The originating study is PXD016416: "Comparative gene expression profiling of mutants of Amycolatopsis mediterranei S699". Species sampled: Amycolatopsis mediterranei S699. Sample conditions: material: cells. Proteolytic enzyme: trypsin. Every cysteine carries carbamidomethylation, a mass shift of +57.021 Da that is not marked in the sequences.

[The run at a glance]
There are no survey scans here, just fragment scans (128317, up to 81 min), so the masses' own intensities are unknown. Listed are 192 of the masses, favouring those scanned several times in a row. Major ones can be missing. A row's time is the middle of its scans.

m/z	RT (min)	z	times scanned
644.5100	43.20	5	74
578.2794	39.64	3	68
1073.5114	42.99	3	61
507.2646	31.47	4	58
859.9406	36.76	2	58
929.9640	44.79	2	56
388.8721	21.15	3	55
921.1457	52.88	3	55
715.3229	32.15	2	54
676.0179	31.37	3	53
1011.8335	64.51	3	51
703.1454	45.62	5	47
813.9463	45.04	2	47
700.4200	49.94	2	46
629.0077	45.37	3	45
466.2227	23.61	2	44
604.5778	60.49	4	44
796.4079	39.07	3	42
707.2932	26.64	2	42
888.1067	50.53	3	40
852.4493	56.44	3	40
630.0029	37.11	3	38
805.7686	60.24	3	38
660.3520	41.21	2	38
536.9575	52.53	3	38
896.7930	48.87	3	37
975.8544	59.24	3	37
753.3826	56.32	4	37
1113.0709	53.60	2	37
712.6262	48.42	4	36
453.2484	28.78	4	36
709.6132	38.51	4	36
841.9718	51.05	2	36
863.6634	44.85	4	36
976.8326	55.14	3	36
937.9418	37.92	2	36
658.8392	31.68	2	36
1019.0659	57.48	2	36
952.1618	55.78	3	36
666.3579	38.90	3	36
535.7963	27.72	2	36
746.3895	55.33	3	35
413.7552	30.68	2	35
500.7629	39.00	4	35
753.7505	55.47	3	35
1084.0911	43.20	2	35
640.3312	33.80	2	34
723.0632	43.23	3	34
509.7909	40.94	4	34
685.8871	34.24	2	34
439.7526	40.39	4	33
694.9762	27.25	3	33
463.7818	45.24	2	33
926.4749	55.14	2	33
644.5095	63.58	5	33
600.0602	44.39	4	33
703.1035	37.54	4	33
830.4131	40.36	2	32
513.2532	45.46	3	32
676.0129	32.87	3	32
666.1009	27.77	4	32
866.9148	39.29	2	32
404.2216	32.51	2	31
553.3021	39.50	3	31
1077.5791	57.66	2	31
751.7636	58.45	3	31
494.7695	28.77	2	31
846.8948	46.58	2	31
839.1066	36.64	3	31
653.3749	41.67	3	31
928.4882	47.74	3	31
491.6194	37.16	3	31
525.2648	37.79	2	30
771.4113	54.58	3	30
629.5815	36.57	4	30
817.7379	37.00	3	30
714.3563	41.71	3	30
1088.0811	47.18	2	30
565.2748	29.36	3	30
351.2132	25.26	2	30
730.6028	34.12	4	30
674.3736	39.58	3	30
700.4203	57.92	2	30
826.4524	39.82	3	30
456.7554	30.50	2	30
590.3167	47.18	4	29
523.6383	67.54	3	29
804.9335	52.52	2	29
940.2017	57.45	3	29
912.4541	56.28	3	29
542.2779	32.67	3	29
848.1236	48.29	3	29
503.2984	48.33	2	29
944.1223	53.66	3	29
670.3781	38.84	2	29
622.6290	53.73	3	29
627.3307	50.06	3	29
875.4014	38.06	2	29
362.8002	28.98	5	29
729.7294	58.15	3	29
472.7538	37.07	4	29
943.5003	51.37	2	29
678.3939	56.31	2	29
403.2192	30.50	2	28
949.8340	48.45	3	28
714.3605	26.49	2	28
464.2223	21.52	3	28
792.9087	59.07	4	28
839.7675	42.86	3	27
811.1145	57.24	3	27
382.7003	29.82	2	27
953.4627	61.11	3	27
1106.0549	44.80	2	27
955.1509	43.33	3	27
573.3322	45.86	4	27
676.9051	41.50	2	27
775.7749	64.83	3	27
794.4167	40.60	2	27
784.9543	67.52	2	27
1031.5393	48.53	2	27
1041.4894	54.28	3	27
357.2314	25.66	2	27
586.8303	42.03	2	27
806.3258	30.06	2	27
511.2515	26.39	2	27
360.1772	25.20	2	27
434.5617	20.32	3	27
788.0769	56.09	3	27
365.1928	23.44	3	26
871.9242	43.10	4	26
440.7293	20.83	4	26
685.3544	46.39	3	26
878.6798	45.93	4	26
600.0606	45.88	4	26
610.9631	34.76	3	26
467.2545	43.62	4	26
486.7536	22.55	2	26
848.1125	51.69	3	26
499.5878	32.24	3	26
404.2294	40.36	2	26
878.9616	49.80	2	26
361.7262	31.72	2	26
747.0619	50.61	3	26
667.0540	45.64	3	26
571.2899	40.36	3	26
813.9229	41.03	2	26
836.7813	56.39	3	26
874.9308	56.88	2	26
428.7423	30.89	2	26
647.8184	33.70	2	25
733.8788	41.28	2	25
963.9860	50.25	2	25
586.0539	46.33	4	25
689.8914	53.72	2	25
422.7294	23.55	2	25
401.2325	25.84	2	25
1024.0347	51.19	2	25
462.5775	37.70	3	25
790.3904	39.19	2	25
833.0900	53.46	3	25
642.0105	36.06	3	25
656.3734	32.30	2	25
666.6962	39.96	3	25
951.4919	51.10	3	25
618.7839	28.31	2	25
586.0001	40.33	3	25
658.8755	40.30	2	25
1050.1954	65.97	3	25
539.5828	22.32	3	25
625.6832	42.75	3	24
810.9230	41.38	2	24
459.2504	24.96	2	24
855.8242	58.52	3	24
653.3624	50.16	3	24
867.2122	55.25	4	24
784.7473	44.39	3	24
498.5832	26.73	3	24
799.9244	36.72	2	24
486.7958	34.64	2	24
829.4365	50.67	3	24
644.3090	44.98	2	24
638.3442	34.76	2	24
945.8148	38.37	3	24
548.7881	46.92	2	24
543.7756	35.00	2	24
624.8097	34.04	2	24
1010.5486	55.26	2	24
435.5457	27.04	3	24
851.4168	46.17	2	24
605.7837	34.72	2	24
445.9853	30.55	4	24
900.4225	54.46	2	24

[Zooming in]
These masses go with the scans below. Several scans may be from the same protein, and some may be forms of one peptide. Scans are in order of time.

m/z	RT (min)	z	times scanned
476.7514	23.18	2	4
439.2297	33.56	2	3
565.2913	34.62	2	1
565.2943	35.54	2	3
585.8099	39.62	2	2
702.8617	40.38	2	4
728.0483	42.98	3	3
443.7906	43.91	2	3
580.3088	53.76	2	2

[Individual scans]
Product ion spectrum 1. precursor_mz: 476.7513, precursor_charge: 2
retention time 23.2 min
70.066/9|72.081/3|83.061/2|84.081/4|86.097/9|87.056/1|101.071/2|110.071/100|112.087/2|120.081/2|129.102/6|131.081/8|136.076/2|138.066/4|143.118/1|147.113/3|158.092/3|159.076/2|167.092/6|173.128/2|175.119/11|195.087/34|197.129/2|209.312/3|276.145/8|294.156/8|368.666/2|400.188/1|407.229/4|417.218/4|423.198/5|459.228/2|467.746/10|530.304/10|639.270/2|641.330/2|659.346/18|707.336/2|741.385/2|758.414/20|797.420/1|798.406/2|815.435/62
Matched peaks: {"y1 +R": 175.119, "y4 +NGA": 417.218, "y5 +L": 530.304, "y6 +E": 659.346, "y7 +V": 758.414, "y8 +G": 815.435, "b2 +HG": 195.087, "b3 +V": 294.156, "b4 +E": 423.198, "y1-NH3": 158.092, "y6-H2O": 641.330, "y7-NH3": 741.385, "y8-H2O": 797.420, "y8-NH3": 798.406, "b3-H2O": 276.145, "a2": 167.092, "precursor-H2O²⁺": 467.746, "Imm-V": 72.081, "Imm-L/I": 86.097, "Imm-N": 87.056, "Imm-H": 110.071, "Imm-R-NH3": 112.087}
Leading candidate: HGVELNGAR
Assignment confidence: 99%

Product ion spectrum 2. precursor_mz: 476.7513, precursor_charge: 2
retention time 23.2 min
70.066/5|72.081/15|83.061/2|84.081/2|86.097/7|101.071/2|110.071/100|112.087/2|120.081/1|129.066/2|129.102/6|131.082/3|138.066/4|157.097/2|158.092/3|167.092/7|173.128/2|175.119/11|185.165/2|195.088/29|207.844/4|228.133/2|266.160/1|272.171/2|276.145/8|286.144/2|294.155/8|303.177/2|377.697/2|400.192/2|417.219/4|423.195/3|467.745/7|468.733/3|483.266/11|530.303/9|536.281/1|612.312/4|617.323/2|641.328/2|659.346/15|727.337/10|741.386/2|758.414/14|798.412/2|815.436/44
The same precursor as scan 1 and at about the same time. Shared peaks include scan 1's b3, b4, y1, y4, y5, y6, y7 and y8.
Matched peaks: {"y1 +R": 175.119, "y3 +GA": 303.177, "y4 +N": 417.219, "y5 +L": 530.303, "y6 +E": 659.346, "y7 +V": 758.414, "y8 +G": 815.436, "b2 +HG": 195.088, "b3 +V": 294.155, "b4 +E": 423.195, "b5 +L": 536.281, "y1-NH3": 158.092, "y4-NH3": 400.192, "y7-NH3": 741.386, "y8-NH3": 798.412, "b3-H2O": 276.145, "a2": 167.092, "a3": 266.160, "precursor-H2O²⁺": 467.745, "int. GV-CO": 129.102, "int. GV": 157.097, "Imm-V": 72.081, "Imm-L/I": 86.097, "Imm-H": 110.071, "Imm-R-NH3": 112.087}
Leading candidate: HGVELNGAR
Assignment confidence: 99%
Likely co-fragmented peptide: AGVDEPNPR (2+), giving b2 129.066, b3 228.133, y2 272.171, y4 483.266, y5 612.312, y6 727.337

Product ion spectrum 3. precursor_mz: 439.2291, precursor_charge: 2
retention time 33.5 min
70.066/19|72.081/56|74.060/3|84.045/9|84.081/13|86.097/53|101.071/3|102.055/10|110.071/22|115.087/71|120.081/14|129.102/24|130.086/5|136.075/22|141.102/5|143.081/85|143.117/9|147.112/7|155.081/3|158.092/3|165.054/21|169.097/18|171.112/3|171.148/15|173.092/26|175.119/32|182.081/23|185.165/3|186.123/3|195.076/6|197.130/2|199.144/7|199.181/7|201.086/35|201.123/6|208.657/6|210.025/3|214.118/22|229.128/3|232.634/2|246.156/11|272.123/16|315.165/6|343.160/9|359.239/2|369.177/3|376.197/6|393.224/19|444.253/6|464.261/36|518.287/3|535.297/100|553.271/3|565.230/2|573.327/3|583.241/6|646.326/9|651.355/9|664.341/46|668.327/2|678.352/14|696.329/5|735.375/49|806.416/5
Matched peaks: {"y1 +R": 175.119, "y2 +A": 246.156, "y3 +F": 393.224, "y4 +A": 464.261, "y4²⁺": 232.634, "y5 +A": 535.297, "y6 +E": 664.341, "y7 +A": 735.375, "y8 +A": 806.416, "b2 +AA": 143.081, "b3 +A": 214.118, "b4 +E": 343.160, "y1-NH3": 158.092, "y2-NH3": 229.128, "y3-NH3": 376.197, "y6-H2O": 646.326, "a2": 115.087, "a3": 186.123, "a4": 315.165, "int. AE-CO": 173.092, "int. AE": 201.086, "int. AAE": 272.123, "Imm-E-H2O": 84.045, "Imm-E": 102.055, "Imm-F": 120.081}
Leading candidate: AAAEAAFAR
Assignment confidence: 99%

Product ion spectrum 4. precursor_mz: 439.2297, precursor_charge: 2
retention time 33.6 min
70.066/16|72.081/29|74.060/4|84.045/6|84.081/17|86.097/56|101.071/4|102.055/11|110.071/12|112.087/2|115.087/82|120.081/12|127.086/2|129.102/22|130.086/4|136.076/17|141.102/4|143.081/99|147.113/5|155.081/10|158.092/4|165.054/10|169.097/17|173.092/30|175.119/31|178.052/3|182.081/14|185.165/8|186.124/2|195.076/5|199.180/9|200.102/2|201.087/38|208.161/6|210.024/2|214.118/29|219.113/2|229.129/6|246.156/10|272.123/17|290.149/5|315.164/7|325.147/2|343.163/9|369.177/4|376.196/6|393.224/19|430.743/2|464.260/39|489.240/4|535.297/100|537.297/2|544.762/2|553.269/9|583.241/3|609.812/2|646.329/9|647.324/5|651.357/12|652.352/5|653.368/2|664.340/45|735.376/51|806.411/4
Same precursor as scan 3 and at about the same time. Shared peaks include that scan's y1, y2, y3, y4, y5, y6, y7 and y8.
Matched peaks: {"y1 +R": 175.119, "y2 +A": 246.156, "y3 +F": 393.224, "y4 +A": 464.260, "y5 +A": 535.297, "y6 +E": 664.340, "y7 +A": 735.376, "y8 +A": 806.411, "b2 +AA": 143.081, "b3 +A": 214.118, "b4 +E": 343.163, "y1-NH3": 158.092, "y2-NH3": 229.129, "y3-NH3": 376.196, "y6-H2O": 646.329, "b4-H2O": 325.147, "a2": 115.087, "a3": 186.124, "a4": 315.164, "int. AE-CO": 173.092, "int. AE": 201.087, "int. AF": 219.113, "int. AAE": 272.123, "int. AAF": 290.149, "Imm-E-H2O": 84.045, "Imm-E": 102.055, "Imm-R-NH3": 112.087, "Imm-F": 120.081}
Leading candidate: AAAEAAFAR
Assignment confidence: 99%

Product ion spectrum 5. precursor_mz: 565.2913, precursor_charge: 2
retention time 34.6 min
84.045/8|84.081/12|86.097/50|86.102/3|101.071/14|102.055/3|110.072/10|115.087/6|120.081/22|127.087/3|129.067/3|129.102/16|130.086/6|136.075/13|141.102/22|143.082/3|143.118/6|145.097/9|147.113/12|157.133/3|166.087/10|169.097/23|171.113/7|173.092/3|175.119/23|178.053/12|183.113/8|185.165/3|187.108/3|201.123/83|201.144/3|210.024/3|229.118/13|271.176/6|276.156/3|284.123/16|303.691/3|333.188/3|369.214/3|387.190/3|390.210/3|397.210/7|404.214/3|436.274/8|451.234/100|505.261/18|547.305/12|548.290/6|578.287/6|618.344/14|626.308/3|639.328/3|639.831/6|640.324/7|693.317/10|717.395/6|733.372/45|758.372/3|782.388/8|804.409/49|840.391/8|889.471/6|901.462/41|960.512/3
Matched peaks: {"y1 +K": 147.113, "y2 +E": 276.156, "y3 +Q": 404.214, "y4 +T": 505.261, "y5 +I": 618.344, "y6 +D": 733.372, "y7 +A": 804.409, "y8 +P": 901.462, "y8²⁺": 451.234, "b2 +DL": 229.118, "b4 +PA": 397.210, "y1-H2O": 129.102, "y1-NH3": 130.086, "y3-NH3": 387.190, "a2": 201.123, "a4": 369.214, "int. PA-CO": 141.102, "int. PA": 169.097, "int. PAD": 284.123, "Imm-E-H2O": 84.045, "Imm-K-NH3": 84.081, "Imm-L/I": 86.097, "Imm-Q": 101.071, "Imm-E": 102.055}
Leading candidate: DLPADITQEK
Assignment confidence: 99%

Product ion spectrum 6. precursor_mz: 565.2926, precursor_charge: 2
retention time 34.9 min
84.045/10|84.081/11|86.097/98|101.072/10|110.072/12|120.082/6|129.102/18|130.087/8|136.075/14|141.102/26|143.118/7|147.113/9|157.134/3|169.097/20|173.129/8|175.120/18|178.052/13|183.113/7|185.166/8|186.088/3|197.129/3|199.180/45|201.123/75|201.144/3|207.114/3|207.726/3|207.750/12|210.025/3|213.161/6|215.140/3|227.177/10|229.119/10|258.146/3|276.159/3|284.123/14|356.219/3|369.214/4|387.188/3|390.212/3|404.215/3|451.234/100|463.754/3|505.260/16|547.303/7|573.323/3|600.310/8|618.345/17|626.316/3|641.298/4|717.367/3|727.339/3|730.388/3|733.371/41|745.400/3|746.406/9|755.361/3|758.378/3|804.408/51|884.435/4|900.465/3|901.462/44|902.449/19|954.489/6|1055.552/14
The same precursor as scan 5 and at about the same time. The peaks in common include that scan's y2, y3, y4, y5, y6, y7, y8 and y8²⁺.
Matched peaks: {"y1 +K": 147.113, "y2 +E": 276.159, "y3 +Q": 404.215, "y4 +T": 505.260, "y5 +I": 618.345, "y6 +D": 733.371, "y7 +A": 804.408, "y8 +P": 901.462, "y8²⁺": 451.234, "b2 +DL": 229.119, "y1-H2O": 129.102, "y1-NH3": 130.087, "y2-H2O": 258.146, "y3-NH3": 387.188, "y8-NH3": 884.435, "a2": 201.123, "int. PA-CO": 141.102, "int. PA": 169.097, "int. IT-H2O": 197.129, "int. IT": 215.140, "int. PAD": 284.123, "int. PADITQ": 626.316, "Imm-E-H2O": 84.045, "Imm-K-NH3": 84.081, "Imm-L/I": 86.097, "Imm-Q": 101.072}
Leading candidate: DLPADITQEK
Assignment confidence: 99%

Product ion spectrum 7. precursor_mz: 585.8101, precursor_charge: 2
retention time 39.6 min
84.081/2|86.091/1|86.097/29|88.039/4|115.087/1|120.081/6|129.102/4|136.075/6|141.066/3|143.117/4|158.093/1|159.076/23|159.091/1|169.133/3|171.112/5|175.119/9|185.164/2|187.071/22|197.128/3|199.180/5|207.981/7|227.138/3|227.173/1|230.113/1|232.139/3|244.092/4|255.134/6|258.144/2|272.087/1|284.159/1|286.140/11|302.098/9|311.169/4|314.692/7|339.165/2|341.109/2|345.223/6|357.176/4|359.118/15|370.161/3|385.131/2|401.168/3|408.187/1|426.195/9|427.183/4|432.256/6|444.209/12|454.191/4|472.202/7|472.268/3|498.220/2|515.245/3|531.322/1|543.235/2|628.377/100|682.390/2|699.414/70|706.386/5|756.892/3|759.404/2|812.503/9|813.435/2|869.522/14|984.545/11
Matched peaks: {"y1 +R": 175.119, "y2 +G": 232.139, "y3 +L": 345.223, "y4 +S": 432.256, "y5 +V": 531.322, "y6 +P": 628.377, "y6²⁺": 314.692, "y7 +A": 699.414, "y8 +L": 812.503, "y9 +G": 869.522, "y10 +D": 984.545, "b2 +DA": 187.071, "b3 +D": 302.098, "b4 +G": 359.118, "b5 +L": 472.202, "b6 +A": 543.235, "y1-NH3": 158.093, "y7-NH3": 682.390, "b4-H2O": 341.109, "b5-H2O": 454.191, "a1": 88.039, "a2": 159.076, "a5": 444.209, "a6": 515.245, "int. GL-CO": 143.117, "int. PV-CO": 169.133, "int. GL": 171.112, "int. PV": 197.128, "int. ADG": 244.092, "int. SLG": 258.144, "int. PVS": 284.159, "int. DGL": 286.140, "int. ADGL": 357.176, "Imm-L/I": 86.097}
Leading candidate: DADGLAPVSLGR
Assignment confidence: 99%

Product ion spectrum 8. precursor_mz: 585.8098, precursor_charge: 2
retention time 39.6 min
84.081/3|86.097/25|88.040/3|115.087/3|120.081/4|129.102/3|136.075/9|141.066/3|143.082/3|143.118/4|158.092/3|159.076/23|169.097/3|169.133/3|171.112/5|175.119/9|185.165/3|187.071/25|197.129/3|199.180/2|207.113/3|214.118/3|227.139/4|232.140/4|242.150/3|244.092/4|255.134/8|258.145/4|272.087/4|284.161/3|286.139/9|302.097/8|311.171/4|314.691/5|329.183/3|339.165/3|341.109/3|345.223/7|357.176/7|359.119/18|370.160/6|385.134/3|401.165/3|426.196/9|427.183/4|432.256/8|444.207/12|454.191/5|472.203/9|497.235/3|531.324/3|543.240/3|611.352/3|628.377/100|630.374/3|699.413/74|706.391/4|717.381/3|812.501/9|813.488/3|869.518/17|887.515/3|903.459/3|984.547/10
The same precursor as scan 7 and at about the same time. Shared peaks include scan 7's y4, y5, y6, y6²⁺, y7, y8, y9 and y10.
Matched peaks: {"y1 +R": 175.119, "y2 +G": 232.140, "y3 +L": 345.223, "y4 +S": 432.256, "y5 +V": 531.324, "y6 +P": 628.377, "y6²⁺": 314.691, "y7 +A": 699.413, "y8 +L": 812.501, "y9 +G": 869.518, "y10 +D": 984.547, "b2 +DA": 187.071, "b3 +D": 302.097, "b4 +G": 359.119, "b5 +L": 472.203, "b6 +A": 543.240, "y1-NH3": 158.092, "y6-NH3": 611.352, "b4-H2O": 341.109, "b5-H2O": 454.191, "a1": 88.040, "a2": 159.076, "a5": 444.207, "int. GL-CO": 143.118, "int. AP": 169.097, "int. PV-CO": 169.133, "int. GL": 171.112, "int. PV": 197.129, "int. GLA": 242.150, "int. ADG": 244.092, "int. SLG": 258.145, "int. PVS": 284.161, "int. DGL": 286.139, "int. ADGL": 357.176, "Imm-L/I": 86.097}
Leading candidate: DADGLAPVSLGR
Assignment confidence: 99%

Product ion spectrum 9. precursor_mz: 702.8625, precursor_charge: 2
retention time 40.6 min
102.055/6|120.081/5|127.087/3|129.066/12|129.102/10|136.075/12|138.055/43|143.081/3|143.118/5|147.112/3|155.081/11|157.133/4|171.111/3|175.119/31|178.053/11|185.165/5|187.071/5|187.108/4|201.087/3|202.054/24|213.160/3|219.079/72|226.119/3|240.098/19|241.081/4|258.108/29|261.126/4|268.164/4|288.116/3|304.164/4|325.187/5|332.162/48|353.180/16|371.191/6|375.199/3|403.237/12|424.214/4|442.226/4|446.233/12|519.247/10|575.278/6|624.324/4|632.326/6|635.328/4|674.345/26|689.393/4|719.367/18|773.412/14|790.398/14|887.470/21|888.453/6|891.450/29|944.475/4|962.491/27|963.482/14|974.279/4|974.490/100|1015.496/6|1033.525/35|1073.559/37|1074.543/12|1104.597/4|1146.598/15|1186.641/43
Matched peaks: {"y1 +R": 175.119, "y2 +E": 304.164, "y3 +A": 375.199, "y4 +A": 446.233, "y5 +E": 575.278, "y6 +V": 674.345, "y7 +V": 773.412, "y9 +SN": 974.490, "y10 +V": 1073.559, "y11 +L": 1186.641, "b2 +AM(ox)": 219.079, "b3 +L": 332.162, "b2-CH4SO": 155.081, "b3-CH4SO": 268.164, "int. AA": 143.081, "int. LV-CO": 185.165, "int. VS": 187.108, "int. EA": 201.087, "int. LV": 213.160, "int. M(ox)L": 261.126, "Imm-E": 102.055}
Leading candidate: AM(ox)LVSNVVEAAER
Assignment confidence: 99%
Likely co-fragmented peptide: EQIAATASISAADR (2+), giving b2 258.108, b3 371.191, b4 442.226, y7 719.367, y9 891.450, y10 962.491, y11 1033.525

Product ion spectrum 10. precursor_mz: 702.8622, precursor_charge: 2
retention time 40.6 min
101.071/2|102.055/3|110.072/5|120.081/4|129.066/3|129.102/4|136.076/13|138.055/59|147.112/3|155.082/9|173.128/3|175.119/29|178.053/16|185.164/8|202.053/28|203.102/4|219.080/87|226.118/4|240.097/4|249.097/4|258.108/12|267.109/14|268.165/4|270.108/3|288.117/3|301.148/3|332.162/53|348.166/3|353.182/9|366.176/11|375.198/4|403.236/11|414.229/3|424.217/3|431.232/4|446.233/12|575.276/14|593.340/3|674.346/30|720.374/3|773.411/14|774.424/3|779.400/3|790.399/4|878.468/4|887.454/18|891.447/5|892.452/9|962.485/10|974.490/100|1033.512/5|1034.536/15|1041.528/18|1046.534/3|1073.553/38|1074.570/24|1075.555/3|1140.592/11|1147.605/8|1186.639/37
Same precursor as scan 9 and at about the same time. Recurring here: scan 9's y3, y4, y5, y6, y7, y9, y10 and y11.
Matched peaks: {"y1 +R": 175.119, "y3 +AE": 375.198, "y4 +A": 446.233, "y5 +E": 575.276, "y6 +V": 674.346, "y7 +V": 773.411, "y8 +N": 887.454, "y9 +S": 974.490, "y10 +V": 1073.553, "y11 +L": 1186.639, "b2 +AM(ox)": 219.080, "b3 +L": 332.162, "b4 +V": 431.232, "b2-CH4SO": 155.082, "b3-CH4SO": 268.165, "a4": 403.236, "int. VSN": 301.148, "Imm-E": 102.055}
Leading candidate: AM(ox)LVSNVVEAAER
Assignment confidence: 99%

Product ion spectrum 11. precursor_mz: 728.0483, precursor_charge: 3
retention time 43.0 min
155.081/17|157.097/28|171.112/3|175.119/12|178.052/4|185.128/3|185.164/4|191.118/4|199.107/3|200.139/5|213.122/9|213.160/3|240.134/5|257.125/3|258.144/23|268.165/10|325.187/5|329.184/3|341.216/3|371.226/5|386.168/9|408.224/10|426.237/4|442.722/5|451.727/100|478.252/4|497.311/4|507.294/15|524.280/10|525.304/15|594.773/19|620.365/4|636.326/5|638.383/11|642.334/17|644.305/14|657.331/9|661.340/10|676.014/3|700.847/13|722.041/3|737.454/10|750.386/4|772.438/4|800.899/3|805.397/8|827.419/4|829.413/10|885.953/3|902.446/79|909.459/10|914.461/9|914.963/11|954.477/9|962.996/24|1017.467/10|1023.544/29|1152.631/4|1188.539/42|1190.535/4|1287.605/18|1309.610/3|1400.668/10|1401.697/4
Matched peaks: {"y1 +R": 175.119, "y4 +SYV": 524.280, "y5 +H": 661.340, "y7 +GS": 805.397, "y8 +P": 902.446, "y8²⁺": 451.727, "y9 +D": 1017.467, "y11 +GN": 1188.539, "y11²⁺": 594.773, "y12 +V": 1287.605, "y12²⁺": 644.305, "y13 +L": 1400.668, "y13²⁺": 700.847, "y14²⁺ +V": 750.386, "y15²⁺ +T": 800.899, "y16²⁺ +G": 829.413, "y17²⁺ +L": 885.953, "y18²⁺ +G": 914.461, "y19²⁺ +P": 962.996, "y19³⁺": 642.334, "y20³⁺ +T": 676.014, "b2 +GV": 157.097, "b3 +T": 258.144, "b6 +PGL": 525.304, "y8-H2O²⁺": 442.722, "y19-NH3²⁺": 954.477, "b3-H2O": 240.134, "b6-H2O": 507.294, "a6": 497.311, "precursor-H2O³⁺": 722.041, "int. PG": 155.081, "int. GL": 171.112, "int. VL-CO": 185.164, "int. TP": 199.107, "int. VL": 213.160, "int. PGL": 268.165, "int. PGLG": 325.187, "int. LGTV": 371.226, "int. VGND": 386.168, "int. PGLGT": 426.237, "y18²⁺ 13C": 914.963}
Leading candidate: GVTPGLGTVLVGNDPGSHSYVR
Assignment confidence: 99%

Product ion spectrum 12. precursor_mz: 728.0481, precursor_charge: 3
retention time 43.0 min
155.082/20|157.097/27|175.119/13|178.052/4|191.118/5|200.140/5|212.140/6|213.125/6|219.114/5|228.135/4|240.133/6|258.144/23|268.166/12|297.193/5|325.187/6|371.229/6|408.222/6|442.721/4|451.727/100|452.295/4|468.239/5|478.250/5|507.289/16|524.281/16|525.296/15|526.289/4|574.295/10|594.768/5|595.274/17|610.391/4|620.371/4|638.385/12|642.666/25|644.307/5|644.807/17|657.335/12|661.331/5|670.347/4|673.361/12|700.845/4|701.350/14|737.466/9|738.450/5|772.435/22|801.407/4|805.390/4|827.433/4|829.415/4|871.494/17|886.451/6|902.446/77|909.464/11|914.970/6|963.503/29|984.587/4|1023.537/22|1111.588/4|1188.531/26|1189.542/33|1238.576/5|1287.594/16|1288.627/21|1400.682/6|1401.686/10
The same precursor as scan 11 and at about the same time. Shared peaks include that scan's y8²⁺, y11, y11²⁺, y12, y12²⁺, y13, y13²⁺ and y16²⁺.
Matched peaks: {"y1 +R": 175.119, "y4 +SYV": 524.281, "y5 +H": 661.331, "y7 +GS": 805.390, "y8 +P": 902.446, "y8²⁺": 451.727, "y11 +GND": 1188.531, "y11²⁺": 594.768, "y12 +V": 1287.594, "y12²⁺": 644.307, "y13 +L": 1400.682, "y13²⁺": 700.845, "y16²⁺ +GTV": 829.415, "b2 +GV": 157.097, "b3 +T": 258.144, "b6 +PGL": 525.296, "y8-H2O²⁺": 442.721, "b3-H2O": 240.133, "b6-H2O": 507.289, "int. PG": 155.082, "int. GLG": 228.135, "int. PGL": 268.166, "int. PGLG": 325.187, "int. LGTV": 371.229, "y11 13C": 1189.542, "y13 13C": 1401.686}
Leading candidate: GVTPGLGTVLVGNDPGSHSYVR
Assignment confidence: 99%

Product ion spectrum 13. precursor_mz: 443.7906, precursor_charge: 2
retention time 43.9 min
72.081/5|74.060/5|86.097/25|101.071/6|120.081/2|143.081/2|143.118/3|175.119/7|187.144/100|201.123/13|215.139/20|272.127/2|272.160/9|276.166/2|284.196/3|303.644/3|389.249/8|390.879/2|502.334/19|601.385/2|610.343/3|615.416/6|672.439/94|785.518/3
Matched peaks: {"y1 +R": 175.119, "y2 +T": 276.166, "y3 +L": 389.249, "y4 +L": 502.334, "y5 +L": 615.416, "y6 +G": 672.439, "y7 +L": 785.518, "b2 +TL": 215.139, "b3 +G": 272.160, "a1": 74.060, "a2": 187.144, "int. LGL": 284.196, "Imm-L/I": 86.097}
Leading candidate: TLGLLLTR
Assignment confidence: 99%

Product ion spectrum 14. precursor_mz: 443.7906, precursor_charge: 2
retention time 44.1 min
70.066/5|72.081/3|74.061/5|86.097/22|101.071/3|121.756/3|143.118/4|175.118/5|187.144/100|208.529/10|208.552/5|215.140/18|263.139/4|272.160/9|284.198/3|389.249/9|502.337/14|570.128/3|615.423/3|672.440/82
The same precursor as scan 13 and at about the same time. The peaks in common include scan 13's b2, b3, y1, y3, y4, y5 and y6.
Matched peaks: {"y1 +R": 175.118, "y3 +LT": 389.249, "y4 +L": 502.337, "y5 +L": 615.423, "y6 +G": 672.440, "b2 +TL": 215.140, "b3 +G": 272.160, "a1": 74.061, "a2": 187.144, "int. LGL": 284.198, "Imm-L/I": 86.097}
Leading candidate: TLGLLLTR
Assignment confidence: 99%

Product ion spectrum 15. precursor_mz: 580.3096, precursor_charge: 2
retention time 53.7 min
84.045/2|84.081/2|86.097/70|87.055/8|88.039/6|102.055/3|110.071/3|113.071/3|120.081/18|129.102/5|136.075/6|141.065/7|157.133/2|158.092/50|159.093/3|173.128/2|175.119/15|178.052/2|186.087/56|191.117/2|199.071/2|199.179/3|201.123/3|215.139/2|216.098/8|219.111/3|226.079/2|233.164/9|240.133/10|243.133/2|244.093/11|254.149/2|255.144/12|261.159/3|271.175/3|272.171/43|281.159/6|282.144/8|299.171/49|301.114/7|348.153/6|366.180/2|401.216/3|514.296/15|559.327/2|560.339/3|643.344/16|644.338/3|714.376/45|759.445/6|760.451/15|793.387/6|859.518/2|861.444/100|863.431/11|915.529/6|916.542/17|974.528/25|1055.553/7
Matched peaks: {"y1 +R": 175.119, "y2 +P": 272.171, "y3 +E": 401.216, "y4 +L": 514.296, "y5 +E": 643.344, "y6 +A": 714.376, "y7 +F": 861.444, "y8 +I": 974.528, "b2 +NA": 186.087, "b3 +I": 299.171, "y2-NH3": 255.144, "b3-H2O": 281.159, "b3-NH3": 282.144, "a1": 87.055, "a2": 158.092, "a3": 271.175, "int. FA-CO": 191.117, "int. EL-CO": 215.139, "int. FA": 219.111, "int. IF-CO": 233.164, "int. EL": 243.133, "int. IF": 261.159, "int. FAE": 348.153, "Imm-E-H2O": 84.045, "Imm-L/I": 86.097, "Imm-E": 102.055, "Imm-F": 120.081}
Leading candidate: NAIFAELEPR
Assignment confidence: 99%

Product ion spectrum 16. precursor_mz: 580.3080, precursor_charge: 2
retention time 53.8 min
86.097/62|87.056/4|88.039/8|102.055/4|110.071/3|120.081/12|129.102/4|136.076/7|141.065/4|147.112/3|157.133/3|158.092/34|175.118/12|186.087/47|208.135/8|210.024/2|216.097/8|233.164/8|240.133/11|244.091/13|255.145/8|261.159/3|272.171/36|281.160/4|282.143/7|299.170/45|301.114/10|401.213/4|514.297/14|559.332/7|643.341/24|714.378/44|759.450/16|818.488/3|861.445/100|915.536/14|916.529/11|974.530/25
Same precursor as scan 15 and at about the same time. Shared peaks include that scan's y1, y2, y3, y4, y5, y6, y7 and y8.
Matched peaks: {"y1 +R": 175.118, "y2 +P": 272.171, "y3 +E": 401.213, "y4 +L": 514.297, "y5 +E": 643.341, "y6 +A": 714.378, "y7 +F": 861.445, "y8 +I": 974.530, "b2 +NA": 186.087, "b3 +I": 299.170, "y2-NH3": 255.145, "b3-H2O": 281.160, "b3-NH3": 282.143, "a1": 87.056, "a2": 158.092, "int. IF-CO": 233.164, "int. IF": 261.159, "Imm-L/I": 86.097, "Imm-E": 102.055, "Imm-F": 120.081}
Leading candidate: NAIFAELEPR
Assignment confidence: 99%
Likely co-fragmented peptide: NEGVSIWVVR (2+), giving b2 244.091, b3 301.114, y4 559.332, y6 759.450, y8 915.536

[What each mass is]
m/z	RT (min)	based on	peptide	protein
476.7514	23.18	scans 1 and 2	HGVELNGAR	folD
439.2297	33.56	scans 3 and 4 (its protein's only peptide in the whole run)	AAAEAAFAR	Barstar (barnase inhibitor) domain-containing protein (A0A9R0UBX5) (rests on one peptide)
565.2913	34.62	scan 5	DLPADITQEK	folD
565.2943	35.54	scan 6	DLPADITQEK	folD
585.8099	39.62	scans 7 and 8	DADGLAPVSLGR	folD
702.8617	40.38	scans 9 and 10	AM(ox)LVSNVVEAAER	folD
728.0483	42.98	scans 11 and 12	GVTPGLGTVLVGNDPGSHSYVR	folD
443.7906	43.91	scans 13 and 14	TLGLLLTR	folD
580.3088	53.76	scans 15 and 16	NAIFAELEPR	folD

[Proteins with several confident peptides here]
- Scans 1, 2, 5, 6, 7, 8, 9, 10, 11, 12, 13, 14, 15 and 16: 7 peptides of Bifunctional protein FolD (folD, A0A9R0U681). These scans cover residues 13-22, 30-51, 68-77, 118-129, 152-160, 173-180 and 268-280 of its 284 residues.